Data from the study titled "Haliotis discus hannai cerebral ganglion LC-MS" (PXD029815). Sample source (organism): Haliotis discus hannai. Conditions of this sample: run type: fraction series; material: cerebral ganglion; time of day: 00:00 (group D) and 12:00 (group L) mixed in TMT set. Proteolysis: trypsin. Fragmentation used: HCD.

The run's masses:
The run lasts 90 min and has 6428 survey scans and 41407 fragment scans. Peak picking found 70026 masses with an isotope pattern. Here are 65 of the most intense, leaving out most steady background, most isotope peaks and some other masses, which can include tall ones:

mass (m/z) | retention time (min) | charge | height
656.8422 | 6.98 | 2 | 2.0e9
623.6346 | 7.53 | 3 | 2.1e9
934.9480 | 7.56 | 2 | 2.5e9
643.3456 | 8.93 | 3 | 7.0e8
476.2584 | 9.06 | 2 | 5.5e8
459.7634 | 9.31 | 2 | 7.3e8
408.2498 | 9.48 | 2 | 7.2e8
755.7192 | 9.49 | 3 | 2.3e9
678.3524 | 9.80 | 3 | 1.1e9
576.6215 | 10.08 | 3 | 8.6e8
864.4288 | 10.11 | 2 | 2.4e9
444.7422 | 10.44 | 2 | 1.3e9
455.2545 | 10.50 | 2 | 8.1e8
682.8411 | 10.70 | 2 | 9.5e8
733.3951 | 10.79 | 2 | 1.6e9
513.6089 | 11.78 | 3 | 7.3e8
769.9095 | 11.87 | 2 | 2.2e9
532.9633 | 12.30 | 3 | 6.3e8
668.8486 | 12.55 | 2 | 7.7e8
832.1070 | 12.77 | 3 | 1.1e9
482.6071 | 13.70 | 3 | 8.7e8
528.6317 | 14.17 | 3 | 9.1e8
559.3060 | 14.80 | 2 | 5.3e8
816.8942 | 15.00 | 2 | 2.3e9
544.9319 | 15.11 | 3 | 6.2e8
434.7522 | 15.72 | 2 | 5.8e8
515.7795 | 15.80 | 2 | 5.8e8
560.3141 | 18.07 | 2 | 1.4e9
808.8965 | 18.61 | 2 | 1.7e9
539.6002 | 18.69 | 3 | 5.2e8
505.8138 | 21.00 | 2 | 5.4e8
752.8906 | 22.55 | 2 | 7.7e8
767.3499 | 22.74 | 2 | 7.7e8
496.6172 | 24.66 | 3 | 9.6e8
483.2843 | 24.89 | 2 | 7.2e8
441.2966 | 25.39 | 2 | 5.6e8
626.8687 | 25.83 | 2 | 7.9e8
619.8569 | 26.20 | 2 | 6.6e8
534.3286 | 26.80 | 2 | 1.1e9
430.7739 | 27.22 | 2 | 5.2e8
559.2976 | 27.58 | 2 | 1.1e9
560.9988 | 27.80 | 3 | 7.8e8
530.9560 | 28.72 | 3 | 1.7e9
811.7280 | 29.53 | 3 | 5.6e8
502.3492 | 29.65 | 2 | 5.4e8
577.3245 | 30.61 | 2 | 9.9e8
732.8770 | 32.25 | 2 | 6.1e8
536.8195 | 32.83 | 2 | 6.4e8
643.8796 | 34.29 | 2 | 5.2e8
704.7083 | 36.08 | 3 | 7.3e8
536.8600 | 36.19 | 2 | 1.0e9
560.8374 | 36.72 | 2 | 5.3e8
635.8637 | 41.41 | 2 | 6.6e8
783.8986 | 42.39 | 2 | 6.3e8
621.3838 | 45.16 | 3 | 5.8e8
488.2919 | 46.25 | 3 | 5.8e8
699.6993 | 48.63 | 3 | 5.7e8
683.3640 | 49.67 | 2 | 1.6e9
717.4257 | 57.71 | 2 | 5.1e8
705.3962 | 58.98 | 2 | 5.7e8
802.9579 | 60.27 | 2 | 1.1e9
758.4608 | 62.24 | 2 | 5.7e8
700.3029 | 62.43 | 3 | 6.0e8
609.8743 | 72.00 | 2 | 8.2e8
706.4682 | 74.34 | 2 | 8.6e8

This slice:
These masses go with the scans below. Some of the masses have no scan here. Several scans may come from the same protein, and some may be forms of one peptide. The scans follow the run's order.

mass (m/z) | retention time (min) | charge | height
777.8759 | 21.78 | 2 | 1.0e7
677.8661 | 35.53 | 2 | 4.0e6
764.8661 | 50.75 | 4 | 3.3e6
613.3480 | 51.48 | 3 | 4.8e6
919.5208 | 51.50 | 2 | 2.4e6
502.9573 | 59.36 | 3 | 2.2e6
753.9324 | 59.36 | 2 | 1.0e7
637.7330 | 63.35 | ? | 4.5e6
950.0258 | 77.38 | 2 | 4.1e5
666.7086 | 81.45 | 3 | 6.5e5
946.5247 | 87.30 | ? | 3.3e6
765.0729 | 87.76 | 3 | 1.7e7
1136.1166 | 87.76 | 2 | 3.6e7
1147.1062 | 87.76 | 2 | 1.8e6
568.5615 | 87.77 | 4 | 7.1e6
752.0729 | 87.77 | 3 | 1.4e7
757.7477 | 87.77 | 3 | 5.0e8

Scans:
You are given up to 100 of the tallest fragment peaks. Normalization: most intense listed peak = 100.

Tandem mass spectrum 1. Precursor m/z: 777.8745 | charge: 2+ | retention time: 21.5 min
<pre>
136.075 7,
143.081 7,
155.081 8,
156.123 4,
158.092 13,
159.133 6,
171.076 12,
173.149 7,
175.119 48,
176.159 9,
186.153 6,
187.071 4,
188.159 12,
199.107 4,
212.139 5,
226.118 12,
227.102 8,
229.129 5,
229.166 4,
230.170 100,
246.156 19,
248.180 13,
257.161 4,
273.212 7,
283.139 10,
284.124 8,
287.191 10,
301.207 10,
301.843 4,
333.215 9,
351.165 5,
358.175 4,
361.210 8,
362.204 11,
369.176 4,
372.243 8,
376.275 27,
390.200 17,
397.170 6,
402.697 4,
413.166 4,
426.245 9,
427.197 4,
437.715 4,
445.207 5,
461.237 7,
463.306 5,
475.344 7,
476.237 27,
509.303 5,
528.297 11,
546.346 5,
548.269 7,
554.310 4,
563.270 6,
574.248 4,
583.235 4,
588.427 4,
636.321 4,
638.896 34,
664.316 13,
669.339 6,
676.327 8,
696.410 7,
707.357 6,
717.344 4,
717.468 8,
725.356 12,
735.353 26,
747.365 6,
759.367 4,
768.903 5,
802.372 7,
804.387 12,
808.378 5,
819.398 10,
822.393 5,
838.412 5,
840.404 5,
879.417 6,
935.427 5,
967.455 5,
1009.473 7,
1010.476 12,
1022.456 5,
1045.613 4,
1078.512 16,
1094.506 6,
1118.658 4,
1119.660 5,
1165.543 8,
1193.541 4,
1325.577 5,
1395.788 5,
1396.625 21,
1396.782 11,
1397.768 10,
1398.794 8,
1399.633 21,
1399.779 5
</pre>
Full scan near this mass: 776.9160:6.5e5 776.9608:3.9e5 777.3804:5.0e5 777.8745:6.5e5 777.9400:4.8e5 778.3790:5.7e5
Explained peaks: 175.119 y1 +R; 246.156 y2 +A; 819.398 y7; 1078.512 y10 +STA; 1193.541 y11 +D; 361.210 b1 +[+229.1629]-M; 476.237 b2 +D; 563.270 b3 +S; 664.316 b4 +T; 735.353 b5 +A; 158.092 y1-NH3; 229.129 y2-NH3; 358.175 y3-NH3; 445.207 y4-NH3; 802.372 y7-NH3; 717.344 b5-H2O; 333.215 a1; 636.321 a4; 707.357 a5; 574.248 internal-PPYSE; 136.075 imm(Y); 230.170 whole tag
Assignment: [+229.1629]-MDSTAPPYSEAR at M+1 90%
From: Elongation factor 1-alpha (EF1A, R9QMW9, Haliotis discus)

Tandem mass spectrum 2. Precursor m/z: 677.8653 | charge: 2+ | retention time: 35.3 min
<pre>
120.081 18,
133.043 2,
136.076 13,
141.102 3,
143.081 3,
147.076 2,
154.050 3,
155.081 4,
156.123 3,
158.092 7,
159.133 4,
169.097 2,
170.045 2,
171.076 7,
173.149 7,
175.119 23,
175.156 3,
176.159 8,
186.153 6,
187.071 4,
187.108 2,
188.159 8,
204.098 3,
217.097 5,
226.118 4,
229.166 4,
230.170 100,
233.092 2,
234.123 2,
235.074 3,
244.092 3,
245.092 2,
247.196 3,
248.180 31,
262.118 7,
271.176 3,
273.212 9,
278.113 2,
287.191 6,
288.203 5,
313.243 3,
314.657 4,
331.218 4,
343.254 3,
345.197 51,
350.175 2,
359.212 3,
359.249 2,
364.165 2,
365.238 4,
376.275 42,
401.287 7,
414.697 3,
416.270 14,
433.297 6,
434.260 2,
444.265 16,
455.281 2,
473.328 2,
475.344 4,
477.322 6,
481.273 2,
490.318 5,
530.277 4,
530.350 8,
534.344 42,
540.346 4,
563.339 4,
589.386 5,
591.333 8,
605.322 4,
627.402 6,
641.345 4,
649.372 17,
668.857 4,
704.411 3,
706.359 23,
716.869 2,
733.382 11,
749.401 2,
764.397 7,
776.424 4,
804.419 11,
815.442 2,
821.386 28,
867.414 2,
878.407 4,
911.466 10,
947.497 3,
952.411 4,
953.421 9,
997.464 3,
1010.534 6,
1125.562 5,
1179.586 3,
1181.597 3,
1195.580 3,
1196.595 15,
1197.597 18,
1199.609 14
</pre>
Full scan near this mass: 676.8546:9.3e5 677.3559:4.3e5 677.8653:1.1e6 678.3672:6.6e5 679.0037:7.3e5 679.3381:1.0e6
Explained peaks: 376.275 y1 +K[+229.1629]; 477.322 y2 +T; 534.344 y3 +G; 649.372 y4 +N[+0.9840]; 764.397 y5 +D; 911.466 y6 +F; 1010.534 y7 +V; 345.197 b1 +[+229.1629]-D; 444.265 b2 +V; 591.333 b3 +F; 706.359 b4 +D; 821.386 b5 +N[+0.9840]; 878.407 b6 +G; 359.249 y1-NH3; 416.270 a2; 563.339 a3; 668.857 precursor-H2O^2; 120.081 imm(F); 230.170 whole tag
Assignment: [+229.1629]-DVFDN[+0.9840]GTK[+229.1629] 99%
From: non-specific serine/threonine protein kinase (S6K, A0A8F5XZH4, Haliotis discus)

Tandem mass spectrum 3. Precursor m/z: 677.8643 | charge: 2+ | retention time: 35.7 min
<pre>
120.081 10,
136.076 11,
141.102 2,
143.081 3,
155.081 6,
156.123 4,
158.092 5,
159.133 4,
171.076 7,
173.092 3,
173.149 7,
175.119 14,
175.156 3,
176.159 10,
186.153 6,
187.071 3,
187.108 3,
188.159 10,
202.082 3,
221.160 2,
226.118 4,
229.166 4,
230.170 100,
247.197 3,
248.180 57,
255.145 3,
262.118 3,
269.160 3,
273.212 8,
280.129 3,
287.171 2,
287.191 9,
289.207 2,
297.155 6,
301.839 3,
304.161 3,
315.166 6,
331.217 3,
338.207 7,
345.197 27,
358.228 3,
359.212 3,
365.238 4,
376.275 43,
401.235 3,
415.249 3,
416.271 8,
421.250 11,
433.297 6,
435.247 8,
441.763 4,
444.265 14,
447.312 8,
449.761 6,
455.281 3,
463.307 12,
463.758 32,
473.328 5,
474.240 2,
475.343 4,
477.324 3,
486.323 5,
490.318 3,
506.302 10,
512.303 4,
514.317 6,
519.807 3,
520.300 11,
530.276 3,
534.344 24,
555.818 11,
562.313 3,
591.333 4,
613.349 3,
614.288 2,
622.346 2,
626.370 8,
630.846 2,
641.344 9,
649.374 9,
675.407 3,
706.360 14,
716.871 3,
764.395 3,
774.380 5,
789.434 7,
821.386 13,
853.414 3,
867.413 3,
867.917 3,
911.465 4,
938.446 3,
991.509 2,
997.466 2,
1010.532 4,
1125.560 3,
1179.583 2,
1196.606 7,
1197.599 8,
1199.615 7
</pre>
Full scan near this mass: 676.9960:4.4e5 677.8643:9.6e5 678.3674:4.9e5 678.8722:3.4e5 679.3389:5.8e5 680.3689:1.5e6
Same precursor as scan 2 and at about the same time. The peaks in common include scan 2's b5, y1, y2, y3, y4, y5, y6 and y7.
Explained peaks: 376.275 y1 +K[+229.1629]; 477.324 y2 +T; 534.344 y3 +G; 649.374 y4 +N[+0.9840]; 764.395 y5 +D; 911.465 y6 +F; 1010.532 y7 +V; 345.197 b1 +[+229.1629]-D; 444.265 b2 +V; 591.333 b3 +F; 706.360 b4 +D; 821.386 b5 +N[+0.9840]; 416.271 a2; 120.081 imm(F); 230.170 whole tag
Assignment: [+229.1629]-DVFDN[+0.9840]GTK[+229.1629] 99%
From: non-specific serine/threonine protein kinase (S6K, A0A8F5XZH4, Haliotis discus)

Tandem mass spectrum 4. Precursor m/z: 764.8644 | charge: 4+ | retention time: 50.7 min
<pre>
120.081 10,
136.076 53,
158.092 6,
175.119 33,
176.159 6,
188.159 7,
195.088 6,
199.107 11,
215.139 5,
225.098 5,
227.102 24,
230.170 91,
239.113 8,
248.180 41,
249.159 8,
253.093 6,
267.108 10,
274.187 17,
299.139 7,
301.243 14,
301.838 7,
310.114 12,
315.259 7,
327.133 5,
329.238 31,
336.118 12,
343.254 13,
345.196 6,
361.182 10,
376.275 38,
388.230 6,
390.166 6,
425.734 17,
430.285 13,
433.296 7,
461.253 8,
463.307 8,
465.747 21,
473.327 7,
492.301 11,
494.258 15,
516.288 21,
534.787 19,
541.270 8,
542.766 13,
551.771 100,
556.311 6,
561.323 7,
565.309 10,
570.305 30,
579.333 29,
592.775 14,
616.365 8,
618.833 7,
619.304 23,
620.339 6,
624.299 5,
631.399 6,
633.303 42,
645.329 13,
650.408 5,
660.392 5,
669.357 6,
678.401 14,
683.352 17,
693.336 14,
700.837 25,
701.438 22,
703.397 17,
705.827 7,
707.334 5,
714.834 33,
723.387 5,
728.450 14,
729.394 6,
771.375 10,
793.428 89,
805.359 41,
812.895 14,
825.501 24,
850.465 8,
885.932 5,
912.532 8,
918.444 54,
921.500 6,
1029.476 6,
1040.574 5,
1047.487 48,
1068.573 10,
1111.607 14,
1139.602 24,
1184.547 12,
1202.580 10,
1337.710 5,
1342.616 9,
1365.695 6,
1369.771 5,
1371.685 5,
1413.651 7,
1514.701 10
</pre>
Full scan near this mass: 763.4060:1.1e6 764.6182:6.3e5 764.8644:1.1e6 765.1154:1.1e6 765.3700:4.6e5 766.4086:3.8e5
Explained peaks: 175.119 y1 +R; 274.187 y2 +V; 388.230 y3 +N; 516.288 y4 +Q; 645.329 y5 +E; 805.359 y6 +C[+57.0215]; 918.444 y7 +L; 1047.487 y8 +E; 1184.547 y9 +H; 592.775 y9^2; 1342.616 y11 +GT; 1413.651 y12 +A; 707.334 y12^2; 1514.701 y13 +T; 329.238 b1 +[+229.1629]-V; 492.301 b2 +Y; 579.333 b3 +S; 678.401 b4 +V; 793.428 b5 +D; 465.747 b6^2 +H; 494.258 b7^2 +G; 551.771 b8^2 +D; 633.303 b9^2 +Y; 714.834 b10^2 +Y; 771.375 b11^2 +I; 885.932 b14^2 +TAG; 158.092 y1-NH3; 1029.476 y8-H2O; 561.323 b3-H2O; 660.392 b4-H2O; 542.766 b8-H2O^2; 624.299 b9-H2O^2; 705.827 b10-H2O^2; 812.895 b12-H2O^2; 301.243 a1; 650.408 a4; 195.088 internal-HG; 215.139 internal-IT; 225.098 internal-DH-CO; 239.113 internal-TH; 253.093 internal-DH; 267.108 internal-HE; 299.139 internal-YY-CO; 310.114 internal-DHG; 327.133 internal-YY; 336.118 internal-GDY; 136.076 imm(Y); 230.170 whole tag
Assignment: [+229.1629]-VYSVDHGDYYITAGTHELC[+57.0215]EQNVR at M+1 99%
From: Hemocyanin type 1 (A0A7R6RYX0, Haliotis discus)

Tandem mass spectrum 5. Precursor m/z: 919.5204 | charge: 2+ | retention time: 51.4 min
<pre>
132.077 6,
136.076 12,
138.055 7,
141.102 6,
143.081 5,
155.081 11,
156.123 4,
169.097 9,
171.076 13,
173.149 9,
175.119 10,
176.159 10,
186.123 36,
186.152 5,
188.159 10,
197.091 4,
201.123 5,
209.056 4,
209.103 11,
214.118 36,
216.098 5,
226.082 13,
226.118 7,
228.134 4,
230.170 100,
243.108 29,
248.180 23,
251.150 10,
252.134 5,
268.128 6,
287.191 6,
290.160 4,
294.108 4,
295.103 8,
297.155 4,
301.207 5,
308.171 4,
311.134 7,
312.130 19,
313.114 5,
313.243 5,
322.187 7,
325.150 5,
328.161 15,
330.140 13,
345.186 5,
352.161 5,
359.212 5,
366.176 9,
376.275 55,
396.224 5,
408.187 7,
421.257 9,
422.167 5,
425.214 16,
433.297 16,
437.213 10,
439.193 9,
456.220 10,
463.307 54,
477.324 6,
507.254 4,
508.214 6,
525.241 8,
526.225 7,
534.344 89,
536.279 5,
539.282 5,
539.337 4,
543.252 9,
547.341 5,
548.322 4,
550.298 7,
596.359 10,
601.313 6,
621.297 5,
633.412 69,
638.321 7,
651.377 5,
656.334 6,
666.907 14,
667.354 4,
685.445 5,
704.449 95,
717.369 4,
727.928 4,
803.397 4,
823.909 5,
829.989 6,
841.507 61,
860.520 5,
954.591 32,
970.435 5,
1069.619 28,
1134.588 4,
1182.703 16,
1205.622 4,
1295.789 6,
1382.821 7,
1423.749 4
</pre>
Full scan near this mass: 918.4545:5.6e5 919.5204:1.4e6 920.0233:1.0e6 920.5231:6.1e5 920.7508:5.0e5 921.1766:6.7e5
Explained peaks: 376.275 y1 +K[+229.1629]; 463.307 y2 +S; 534.344 y3 +A; 633.412 y4 +V; 704.449 y5 +A; 841.507 y6 +H; 954.591 y7 +L; 1069.619 y8 +D; 1182.703 y9 +L; 1295.789 y10 +L; 1382.821 y11 +S; 214.118 b2 +NV; 328.161 b3 +N; 456.220 b4 +Q; 543.252 b5 +S; 656.334 b6 +L; 1134.588 b10; 1205.622 b11 +A; 197.091 b2-NH3; 311.134 b3-NH3; 439.193 b4-NH3; 525.241 b5-H2O; 526.225 b5-NH3; 638.321 b6-H2O; 186.123 a2; 201.123 internal-SL; 209.103 internal-HA; 216.098 internal-QS; 243.108 internal-NQ; 251.150 internal-LH; 308.171 internal-HAV; 312.130 internal-NQS-H2O; 322.187 internal-LHA; 330.140 internal-NQS; 366.176 internal-DLH; 421.257 internal-LHAV; 437.213 internal-DLHA; 230.170 whole tag
Assignment: NVNQSLLDLHAVASK[+229.1629] 99%
From: Ferritin (Q0MUS5, Haliotis discus)

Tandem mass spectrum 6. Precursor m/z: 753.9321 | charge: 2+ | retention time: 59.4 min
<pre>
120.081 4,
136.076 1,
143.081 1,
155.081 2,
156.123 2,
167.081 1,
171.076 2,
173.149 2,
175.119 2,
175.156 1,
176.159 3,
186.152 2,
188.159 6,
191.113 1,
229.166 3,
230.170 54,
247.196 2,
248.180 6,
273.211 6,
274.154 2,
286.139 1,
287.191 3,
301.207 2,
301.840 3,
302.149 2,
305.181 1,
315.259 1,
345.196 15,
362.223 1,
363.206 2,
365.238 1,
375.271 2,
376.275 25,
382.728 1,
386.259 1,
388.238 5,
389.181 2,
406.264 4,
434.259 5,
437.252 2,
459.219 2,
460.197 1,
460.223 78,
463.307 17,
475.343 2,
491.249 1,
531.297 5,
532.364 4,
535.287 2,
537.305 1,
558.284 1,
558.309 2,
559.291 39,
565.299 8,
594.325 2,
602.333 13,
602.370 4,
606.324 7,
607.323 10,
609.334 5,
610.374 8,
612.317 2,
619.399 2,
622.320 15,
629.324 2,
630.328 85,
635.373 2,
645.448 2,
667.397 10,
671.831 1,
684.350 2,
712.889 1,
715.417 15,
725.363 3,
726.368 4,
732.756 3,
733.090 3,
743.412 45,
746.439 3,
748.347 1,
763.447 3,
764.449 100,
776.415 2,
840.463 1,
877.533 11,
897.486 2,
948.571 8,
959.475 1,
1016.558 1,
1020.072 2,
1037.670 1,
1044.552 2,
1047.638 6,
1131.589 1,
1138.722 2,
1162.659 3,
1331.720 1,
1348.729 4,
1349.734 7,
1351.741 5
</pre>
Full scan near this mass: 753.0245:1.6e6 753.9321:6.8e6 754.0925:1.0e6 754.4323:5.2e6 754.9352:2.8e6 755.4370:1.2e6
Explained peaks: 376.275 y1 +K[+229.1629]; 463.307 y2 +S; 610.374 y3 +F; 667.397 y4 +G; 764.449 y5 +P; 382.728 y5^2; 877.533 y6 +L; 948.571 y7 +A; 1047.638 y8 +V; 1162.659 y9 +D; 345.196 b1 +[+229.1629]-D; 460.223 b2 +D; 559.291 b3 +V; 630.328 b4 +A; 743.412 b5 +L; 840.463 b6 +P; 897.486 b7 +G; 1044.552 b8 +F; 1131.589 b9 +S; 746.439 y5-H2O; 612.317 b4-H2O; 531.297 a3; 602.333 a4; 715.417 a5; 1016.558 a8; 155.081 internal-PG; 286.139 internal-DVA; 302.149 internal-PGF; 389.181 internal-PGFS; 120.081 imm(F); 230.170 whole tag
Assignment: [+229.1629]-DDVALPGFSK[+229.1629] 99%
From: Ferritin (Q0MUS5, Haliotis discus)

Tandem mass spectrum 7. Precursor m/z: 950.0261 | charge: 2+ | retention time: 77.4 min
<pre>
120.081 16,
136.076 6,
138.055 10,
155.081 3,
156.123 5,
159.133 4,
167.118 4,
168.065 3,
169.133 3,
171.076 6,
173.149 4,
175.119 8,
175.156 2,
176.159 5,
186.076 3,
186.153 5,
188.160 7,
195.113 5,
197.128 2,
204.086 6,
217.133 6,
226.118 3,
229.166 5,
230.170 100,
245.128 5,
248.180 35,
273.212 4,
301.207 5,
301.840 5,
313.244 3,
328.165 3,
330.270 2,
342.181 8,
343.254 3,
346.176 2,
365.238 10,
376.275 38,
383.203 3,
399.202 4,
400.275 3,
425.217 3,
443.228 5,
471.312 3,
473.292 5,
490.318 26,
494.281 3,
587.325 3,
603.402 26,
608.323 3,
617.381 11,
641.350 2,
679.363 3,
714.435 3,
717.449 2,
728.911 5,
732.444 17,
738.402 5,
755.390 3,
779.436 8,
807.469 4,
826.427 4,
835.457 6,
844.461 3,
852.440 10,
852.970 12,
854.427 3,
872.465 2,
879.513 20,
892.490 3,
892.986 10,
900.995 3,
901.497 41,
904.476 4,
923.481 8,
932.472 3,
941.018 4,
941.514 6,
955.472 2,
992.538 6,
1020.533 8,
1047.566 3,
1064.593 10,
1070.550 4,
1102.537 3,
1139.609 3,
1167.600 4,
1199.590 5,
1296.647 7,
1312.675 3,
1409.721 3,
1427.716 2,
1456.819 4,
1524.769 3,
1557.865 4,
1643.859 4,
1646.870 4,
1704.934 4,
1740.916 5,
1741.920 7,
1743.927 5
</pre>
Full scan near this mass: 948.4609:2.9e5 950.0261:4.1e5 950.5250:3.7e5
Explained peaks: 376.275 y1 +K[+229.1629]; 490.318 y2 +N; 603.402 y3 +L; 732.444 y4 +E; 879.513 y5 +F; 1064.593 y7 +NA; 835.457 b5; 1020.533 b7 +NA; 1167.600 b8 +F; 1296.647 b9 +E; 1409.721 b10 +L; 473.292 y2-NH3; 714.435 y4-H2O; 1047.566 y7-NH3; 932.472 b6-NH3; 992.538 a7; 1139.609 a8; 941.018 precursor-H2O^2; 941.514 precursor-NH3^2; 328.165 internal-PFT-H2O; 346.176 internal-PFT; 120.081 imm(F); 136.076 imm(Y); 230.170 whole tag
Assignment: [+229.1629]-PPFTYNAFELNK[+229.1629] 99%
From: Hemocyanin type 1 (A0A7R6RYX0, Haliotis discus)

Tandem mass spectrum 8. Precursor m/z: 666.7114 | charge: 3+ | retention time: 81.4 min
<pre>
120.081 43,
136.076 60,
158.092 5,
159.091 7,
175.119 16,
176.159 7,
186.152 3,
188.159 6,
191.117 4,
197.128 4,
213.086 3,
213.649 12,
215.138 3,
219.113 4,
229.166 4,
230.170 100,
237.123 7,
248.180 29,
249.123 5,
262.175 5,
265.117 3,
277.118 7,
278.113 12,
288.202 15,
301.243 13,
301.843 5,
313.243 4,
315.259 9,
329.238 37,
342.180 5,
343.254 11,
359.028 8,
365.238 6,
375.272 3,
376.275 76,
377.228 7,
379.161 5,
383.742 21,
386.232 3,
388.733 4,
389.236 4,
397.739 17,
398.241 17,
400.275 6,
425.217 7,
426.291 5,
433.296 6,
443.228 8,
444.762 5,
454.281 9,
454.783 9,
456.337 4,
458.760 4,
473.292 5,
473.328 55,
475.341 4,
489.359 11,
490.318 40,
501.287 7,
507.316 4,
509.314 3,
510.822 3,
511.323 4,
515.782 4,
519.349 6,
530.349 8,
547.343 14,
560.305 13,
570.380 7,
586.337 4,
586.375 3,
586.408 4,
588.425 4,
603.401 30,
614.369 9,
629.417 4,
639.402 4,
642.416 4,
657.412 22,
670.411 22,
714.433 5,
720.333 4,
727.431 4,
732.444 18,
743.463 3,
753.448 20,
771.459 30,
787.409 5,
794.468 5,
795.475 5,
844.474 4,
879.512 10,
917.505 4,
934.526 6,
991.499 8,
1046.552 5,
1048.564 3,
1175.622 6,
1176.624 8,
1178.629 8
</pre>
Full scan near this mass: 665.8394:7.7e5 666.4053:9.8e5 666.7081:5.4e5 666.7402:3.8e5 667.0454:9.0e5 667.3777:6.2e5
Relative to scan 7, the neutral mass is about 99.07 Da heavier. Shared peaks include that scan's y1, y2, y3, y4 and y5. Moved by the same mass: that scan's b5 to 934.526 (b6 here).
Explained peaks: 376.275 y1 +K[+229.1629]; 490.318 y2 +N; 603.401 y3 +L; 732.444 y4 +E; 879.512 y5 +F; 329.238 b1 +[+229.1629]-V; 426.291 b2 +P; 670.411 b4 +PF; 771.459 b5 +T; 934.526 b6 +Y; 1048.564 b7 +N; 473.292 y2-NH3; 586.375 y3-NH3; 714.433 y4-H2O; 753.448 b5-H2O; 301.243 a1; 642.416 a4; 743.463 a5; 342.180 internal-PPF; 379.161 internal-TYN; 443.228 internal-PPFT; 720.333 internal-PPFTYN; 120.081 imm(F); 136.076 imm(Y); 230.170 whole tag
Assignment: [+229.1629]-VPPFTYNAFELNK[+229.1629] 99%
From: Hemocyanin type 1 (A0A7R6RYX0, Haliotis discus)

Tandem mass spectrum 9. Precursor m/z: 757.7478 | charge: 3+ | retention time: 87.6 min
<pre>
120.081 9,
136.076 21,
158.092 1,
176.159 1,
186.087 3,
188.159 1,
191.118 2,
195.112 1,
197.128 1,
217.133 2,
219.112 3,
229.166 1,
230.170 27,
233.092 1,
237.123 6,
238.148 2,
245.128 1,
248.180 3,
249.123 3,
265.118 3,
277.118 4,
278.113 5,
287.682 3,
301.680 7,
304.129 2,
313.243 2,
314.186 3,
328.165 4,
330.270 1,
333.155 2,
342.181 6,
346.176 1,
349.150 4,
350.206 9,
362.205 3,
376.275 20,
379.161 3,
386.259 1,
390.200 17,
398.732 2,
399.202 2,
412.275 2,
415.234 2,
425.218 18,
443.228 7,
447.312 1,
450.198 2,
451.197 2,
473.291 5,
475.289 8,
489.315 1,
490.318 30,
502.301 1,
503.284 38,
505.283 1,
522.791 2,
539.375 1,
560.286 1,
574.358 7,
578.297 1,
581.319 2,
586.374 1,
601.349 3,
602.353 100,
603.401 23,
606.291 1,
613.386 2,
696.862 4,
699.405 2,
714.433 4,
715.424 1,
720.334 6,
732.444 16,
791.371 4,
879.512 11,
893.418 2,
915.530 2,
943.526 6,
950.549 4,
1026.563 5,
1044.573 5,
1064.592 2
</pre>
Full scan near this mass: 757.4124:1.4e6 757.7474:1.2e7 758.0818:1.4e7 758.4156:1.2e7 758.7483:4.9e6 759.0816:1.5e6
Compared with scan 8, the neutral mass is about 273.11 Da heavier. The peaks in common include scan 8's y1, y2, y3, y4 and y5. Moved by the same mass: scan 8's b1 to 602.353 (b3 here), b2 to 699.405 (b4 here), b4 to 943.526 (b6 here), b5 to 1044.573 (b7 here).
Explained peaks: 376.275 y1 +K[+229.1629]; 490.318 y2 +N; 603.401 y3 +L; 732.444 y4 +E; 879.512 y5 +F; 950.549 y6 +A; 1064.592 y7 +N; 390.200 b1 +[+229.1629]-C[+57.0215]; 503.284 b2 +I; 602.353 b3 +V; 699.405 b4 +P; 943.526 b6 +PF; 1044.573 b7 +T; 473.291 y2-NH3; 586.374 y3-NH3; 714.433 y4-H2O; 715.424 y4-NH3; 1026.563 b7-H2O; 362.205 a1; 475.289 a2; 574.358 a3; 915.530 a6; 158.092 internal-NA-CO; 186.087 internal-NA; 191.118 internal-AF-CO; 195.112 internal-PP; 197.128 internal-VP; 217.133 internal-PF-CO; 219.112 internal-AF; 237.123 internal-TY-CO; 245.128 internal-PF; 249.123 internal-FT; 265.118 internal-TY; 277.118 internal-FE; 278.113 internal-YN; 328.165 internal-PFT-H2O; 333.155 internal-NAF; 342.181 internal-PPF; 346.176 internal-PFT; 349.150 internal-YNA; 379.161 internal-TYN; 443.228 internal-PPFT; 450.198 internal-TYNA; 606.291 internal-PPFTY; 720.334 internal-PPFTYN; 120.081 imm(F); 136.076 imm(Y); 230.170 whole tag
Assignment: [+229.1629]-C[+57.0215]IVPPFTYNAFELNK[+229.1629] 99%
From: Hemocyanin type 1 (A0A7R6RYX0, Haliotis discus)

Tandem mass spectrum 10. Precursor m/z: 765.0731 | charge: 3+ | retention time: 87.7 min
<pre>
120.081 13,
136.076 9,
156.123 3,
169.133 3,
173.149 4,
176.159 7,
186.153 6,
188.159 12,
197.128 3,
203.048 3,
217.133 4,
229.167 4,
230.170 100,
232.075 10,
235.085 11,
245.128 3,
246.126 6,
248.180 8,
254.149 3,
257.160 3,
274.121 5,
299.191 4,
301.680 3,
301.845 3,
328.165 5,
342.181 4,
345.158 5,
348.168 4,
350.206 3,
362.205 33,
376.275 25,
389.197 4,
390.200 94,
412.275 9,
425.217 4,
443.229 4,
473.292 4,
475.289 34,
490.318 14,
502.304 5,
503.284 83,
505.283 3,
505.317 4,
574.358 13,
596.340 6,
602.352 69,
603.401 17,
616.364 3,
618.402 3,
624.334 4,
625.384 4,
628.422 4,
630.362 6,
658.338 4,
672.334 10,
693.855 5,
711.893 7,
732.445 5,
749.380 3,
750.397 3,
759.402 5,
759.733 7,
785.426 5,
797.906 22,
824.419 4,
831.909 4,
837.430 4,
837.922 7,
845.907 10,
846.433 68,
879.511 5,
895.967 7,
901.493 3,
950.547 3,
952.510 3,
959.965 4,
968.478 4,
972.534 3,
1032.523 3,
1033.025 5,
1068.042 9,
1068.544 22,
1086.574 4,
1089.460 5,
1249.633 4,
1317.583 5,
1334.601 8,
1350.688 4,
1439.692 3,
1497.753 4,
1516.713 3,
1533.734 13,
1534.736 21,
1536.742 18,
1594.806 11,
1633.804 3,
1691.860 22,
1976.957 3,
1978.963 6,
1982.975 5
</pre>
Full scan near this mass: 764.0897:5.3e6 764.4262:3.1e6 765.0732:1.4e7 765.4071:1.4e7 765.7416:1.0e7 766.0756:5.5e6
Relative to scan 9, this peptide measures about 21.98 Da heavier. Recurring here: scan 9's b1, b2, b3, y1, y2 and y3. Moved by the same mass: that scan's y5 to 901.493, y6 to 972.534, y7 to 1086.574.
Explained peaks: 376.275 y1 +K[+229.1629]; 490.318 y2 +N; 603.401 y3 +L; 901.493 y5 +FE[+21.9819]; 972.534 y6 +A; 1086.574 y7 +N; 1249.633 y8 +Y; 1350.688 y9 +T; 1497.753 y10 +F; 749.380 y10^2; 1594.806 y11 +P; 797.906 y11^2; 1691.860 y12 +P; 846.433 y12^2; 895.967 y13^2 +V; 952.510 y14^2 +I; 390.200 b1 +[+229.1629]-C[+57.0215]; 503.284 b2 +I; 602.352 b3 +V; 473.292 y2-NH3; 837.430 y12-H2O^2; 837.922 y12-NH3^2; 362.205 a1; 475.289 a2; 574.358 a3; 759.402 precursor-NH3^3; 169.133 internal-VP-CO; 197.128 internal-VP; 217.133 internal-PF-CO; 245.128 internal-PF; 342.181 internal-PPF; 443.229 internal-PPFT; 120.081 imm(F); 136.076 imm(Y); 230.170 whole tag; 759.733 precursor-NH3^3 13C
Assignment: [+229.1629]-C[+57.0215]IVPPFTYNAFELNK[+229.1629] + a sodium ion in place of a proton (+21.982 Da) (site open) 90%
From: Hemocyanin type 1 (A0A7R6RYX0, Haliotis discus)

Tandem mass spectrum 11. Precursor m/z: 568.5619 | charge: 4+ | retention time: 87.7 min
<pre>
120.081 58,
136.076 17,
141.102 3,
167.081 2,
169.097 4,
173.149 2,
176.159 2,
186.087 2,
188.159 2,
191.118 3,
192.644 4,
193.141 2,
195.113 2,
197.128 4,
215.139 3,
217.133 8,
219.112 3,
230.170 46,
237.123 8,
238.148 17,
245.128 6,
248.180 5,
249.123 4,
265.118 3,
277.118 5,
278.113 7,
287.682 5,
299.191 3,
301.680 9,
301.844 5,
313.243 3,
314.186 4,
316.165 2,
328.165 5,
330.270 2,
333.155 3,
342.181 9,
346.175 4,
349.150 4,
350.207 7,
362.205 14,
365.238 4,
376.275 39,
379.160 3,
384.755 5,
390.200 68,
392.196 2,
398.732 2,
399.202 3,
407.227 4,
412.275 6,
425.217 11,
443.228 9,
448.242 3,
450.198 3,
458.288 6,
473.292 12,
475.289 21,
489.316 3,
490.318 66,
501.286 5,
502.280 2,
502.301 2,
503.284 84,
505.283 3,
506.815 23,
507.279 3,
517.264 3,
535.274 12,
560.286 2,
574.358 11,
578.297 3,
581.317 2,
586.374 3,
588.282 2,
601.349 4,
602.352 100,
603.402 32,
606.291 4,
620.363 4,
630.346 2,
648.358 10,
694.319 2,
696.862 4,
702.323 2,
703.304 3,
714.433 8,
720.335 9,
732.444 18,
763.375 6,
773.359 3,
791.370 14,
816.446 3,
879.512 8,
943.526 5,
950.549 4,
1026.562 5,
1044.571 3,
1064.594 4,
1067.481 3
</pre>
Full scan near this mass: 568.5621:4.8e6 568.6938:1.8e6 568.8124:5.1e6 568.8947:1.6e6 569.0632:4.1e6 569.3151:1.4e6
Same neutral mass as scan 9, at another charge and at about the same time. Shared peaks include scan 9's b7, y1, y2, y3, y4, y5, y6 and y7.
Explained peaks: 376.275 y1 +K[+229.1629]; 490.318 y2 +N; 603.402 y3 +L; 732.444 y4 +E; 879.512 y5 +F; 950.549 y6 +A; 1064.594 y7 +N; 390.200 b1 +[+229.1629]-C[+57.0215]; 503.284 b2 +I; 602.352 b3 +V; 943.526 b6 +PPF; 1044.571 b7 +T; 473.292 y2-NH3; 586.374 y3-NH3; 714.433 y4-H2O; 1026.562 b7-H2O; 362.205 a1; 475.289 a2; 574.358 a3; 186.087 internal-NA; 191.118 internal-AF-CO; 195.113 internal-PP; 197.128 internal-VP; 217.133 internal-PF-CO; 219.112 internal-AF; 237.123 internal-TY-CO; 245.128 internal-PF; 249.123 internal-FT; 265.118 internal-TY; 277.118 internal-FE; 278.113 internal-YN; 328.165 internal-PFT-H2O; 333.155 internal-NAF; 342.181 internal-PPF; 346.175 internal-PFT; 349.150 internal-YNA; 379.160 internal-TYN; 443.228 internal-PPFT; 450.198 internal-TYNA; 606.291 internal-PPFTY; 694.319 internal-PFTYNA; 720.335 internal-PPFTYN; 120.081 imm(F); 136.076 imm(Y); 230.170 whole tag
Assignment: [+229.1629]-C[+57.0215]IVPPFTYNAFELNK[+229.1629] 99%
From: Hemocyanin type 1 (A0A7R6RYX0, Haliotis discus)

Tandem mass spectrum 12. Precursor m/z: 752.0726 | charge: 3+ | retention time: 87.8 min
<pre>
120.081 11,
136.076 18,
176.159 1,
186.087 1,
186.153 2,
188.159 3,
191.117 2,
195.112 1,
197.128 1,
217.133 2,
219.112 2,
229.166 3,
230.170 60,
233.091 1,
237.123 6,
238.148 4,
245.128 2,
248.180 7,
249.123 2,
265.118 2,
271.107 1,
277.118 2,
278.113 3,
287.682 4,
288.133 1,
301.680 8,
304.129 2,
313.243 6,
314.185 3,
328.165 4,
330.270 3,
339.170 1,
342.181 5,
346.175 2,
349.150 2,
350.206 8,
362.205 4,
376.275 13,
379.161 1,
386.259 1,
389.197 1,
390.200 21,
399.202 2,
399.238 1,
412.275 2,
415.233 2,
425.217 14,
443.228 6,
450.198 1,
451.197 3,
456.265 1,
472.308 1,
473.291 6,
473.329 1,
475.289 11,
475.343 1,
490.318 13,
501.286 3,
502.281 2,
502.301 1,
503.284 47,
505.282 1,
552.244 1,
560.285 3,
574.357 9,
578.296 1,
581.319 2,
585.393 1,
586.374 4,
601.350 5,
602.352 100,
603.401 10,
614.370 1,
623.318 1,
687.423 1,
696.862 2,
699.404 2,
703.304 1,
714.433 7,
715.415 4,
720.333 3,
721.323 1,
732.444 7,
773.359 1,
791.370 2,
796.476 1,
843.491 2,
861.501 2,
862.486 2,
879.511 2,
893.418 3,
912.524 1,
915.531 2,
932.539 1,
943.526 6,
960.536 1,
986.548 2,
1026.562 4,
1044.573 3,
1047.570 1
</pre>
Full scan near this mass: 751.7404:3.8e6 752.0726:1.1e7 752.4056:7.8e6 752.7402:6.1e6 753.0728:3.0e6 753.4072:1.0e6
Explained peaks: none
Assignment: not identified

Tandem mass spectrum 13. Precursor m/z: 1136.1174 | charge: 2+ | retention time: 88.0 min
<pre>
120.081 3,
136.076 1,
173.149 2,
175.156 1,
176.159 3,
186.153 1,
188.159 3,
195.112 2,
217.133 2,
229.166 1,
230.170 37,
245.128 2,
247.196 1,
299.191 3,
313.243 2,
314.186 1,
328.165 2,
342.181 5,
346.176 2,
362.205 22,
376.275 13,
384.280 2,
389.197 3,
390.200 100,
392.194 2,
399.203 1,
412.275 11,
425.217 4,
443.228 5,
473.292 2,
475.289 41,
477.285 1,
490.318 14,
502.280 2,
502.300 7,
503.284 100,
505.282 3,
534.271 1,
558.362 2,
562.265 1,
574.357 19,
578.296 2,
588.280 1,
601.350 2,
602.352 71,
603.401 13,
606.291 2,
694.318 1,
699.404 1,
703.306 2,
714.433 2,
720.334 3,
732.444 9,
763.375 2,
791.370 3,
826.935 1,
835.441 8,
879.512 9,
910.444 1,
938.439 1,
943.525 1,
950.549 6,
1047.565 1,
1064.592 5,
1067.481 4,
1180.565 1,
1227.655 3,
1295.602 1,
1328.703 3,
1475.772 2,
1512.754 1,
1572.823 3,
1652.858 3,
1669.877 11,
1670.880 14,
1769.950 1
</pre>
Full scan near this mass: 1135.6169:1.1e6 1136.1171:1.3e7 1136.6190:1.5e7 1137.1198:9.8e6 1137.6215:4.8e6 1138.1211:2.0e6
The same neutral mass as scan 9, in a different charge state and at about the same time. Recurring here: that scan's b6, y1, y2, y3, y4, y5, y6 and y7.
Explained peaks: 376.275 y1 +K[+229.1629]; 490.318 y2 +N; 603.401 y3 +L; 732.444 y4 +E; 879.512 y5 +F; 950.549 y6 +A; 1064.592 y7 +N; 1227.655 y8 +Y; 1328.703 y9 +T; 1475.772 y10 +F; 1572.823 y11 +P; 1669.877 y12 +P; 835.441 y12^2; 390.200 b1 +[+229.1629]-C[+57.0215]; 503.284 b2 +I; 602.352 b3 +V; 699.404 b4 +P; 943.525 b6 +PF; 473.292 y2-NH3; 714.433 y4-H2O; 1047.565 y7-NH3; 1652.858 y12-NH3; 826.935 y12-NH3^2; 362.205 a1; 475.289 a2; 574.357 a3; 195.112 internal-PP; 217.133 internal-PF-CO; 245.128 internal-PF; 328.165 internal-PFT-H2O; 342.181 internal-PPF; 346.176 internal-PFT; 443.228 internal-PPFT; 606.291 internal-PPFTY; 694.318 internal-PFTYNA; 720.334 internal-PPFTYN; 120.081 imm(F); 136.076 imm(Y); 230.170 whole tag; 1670.880 y12 13C
Assignment: [+229.1629]-C[+57.0215]IVPPFTYNAFELNK[+229.1629] 99%
From: Hemocyanin type 1 (A0A7R6RYX0, Haliotis discus)

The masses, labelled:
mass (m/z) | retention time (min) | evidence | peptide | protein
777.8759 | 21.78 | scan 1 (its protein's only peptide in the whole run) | [+229.1629]-MDSTAPPYSEAR at M+1 | EF1A (rests on one peptide)
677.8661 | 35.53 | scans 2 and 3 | [+229.1629]-DVFDN[+0.9840]GTK[+229.1629] | S6K
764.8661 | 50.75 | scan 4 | [+229.1629]-VYSVDHGDYYITAGTHELC[+57.0215]EQNVR at M+1 | Hemocyanin type 1 (A0A7R6RYX0)
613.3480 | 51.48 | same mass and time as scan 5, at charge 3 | NVNQSLLDLHAVASK[+229.1629] | Ferritin (Q0MUS5)
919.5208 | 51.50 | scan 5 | NVNQSLLDLHAVASK[+229.1629] | Ferritin (Q0MUS5)
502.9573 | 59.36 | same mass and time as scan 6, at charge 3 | [+229.1629]-DDVALPGFSK[+229.1629] | Ferritin (Q0MUS5)
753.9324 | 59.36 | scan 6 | [+229.1629]-DDVALPGFSK[+229.1629] | Ferritin (Q0MUS5)
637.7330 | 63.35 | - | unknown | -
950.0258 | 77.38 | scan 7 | [+229.1629]-PPFTYNAFELNK[+229.1629] | Hemocyanin type 1 (A0A7R6RYX0)
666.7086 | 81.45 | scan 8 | [+229.1629]-VPPFTYNAFELNK[+229.1629] | Hemocyanin type 1 (A0A7R6RYX0)
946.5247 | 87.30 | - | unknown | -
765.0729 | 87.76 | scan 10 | [+229.1629]-C[+57.0215]IVPPFTYNAFELNK[+229.1629], carrying a sodium ion in place of a proton (+21.982 Da) at an undetermined site | Hemocyanin type 1 (A0A7R6RYX0)
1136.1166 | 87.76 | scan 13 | [+229.1629]-C[+57.0215]IVPPFTYNAFELNK[+229.1629] | Hemocyanin type 1 (A0A7R6RYX0)
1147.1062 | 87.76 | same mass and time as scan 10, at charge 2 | [+229.1629]-C[+57.0215]IVPPFTYNAFELNK[+229.1629], carrying a sodium ion in place of a proton (+21.982 Da) at an undetermined site | Hemocyanin type 1 (A0A7R6RYX0)
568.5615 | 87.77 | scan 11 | [+229.1629]-C[+57.0215]IVPPFTYNAFELNK[+229.1629] | Hemocyanin type 1 (A0A7R6RYX0)
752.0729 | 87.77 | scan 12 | unknown | -
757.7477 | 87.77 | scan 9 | [+229.1629]-C[+57.0215]IVPPFTYNAFELNK[+229.1629] | Hemocyanin type 1 (A0A7R6RYX0)

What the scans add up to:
- Scans 4, 7, 8, 9, 10, 11 and 13: 4 peptides of Hemocyanin type 1 (A0A7R6RYX0, Haliotis discus). These scans cover residues 3374-3412 of its 3420 residues.
- Scans 5 and 6: 2 peptides of Ferritin (Q0MUS5, Haliotis discus). These scans cover residues 42-51 and 107-121 of its 171 residues.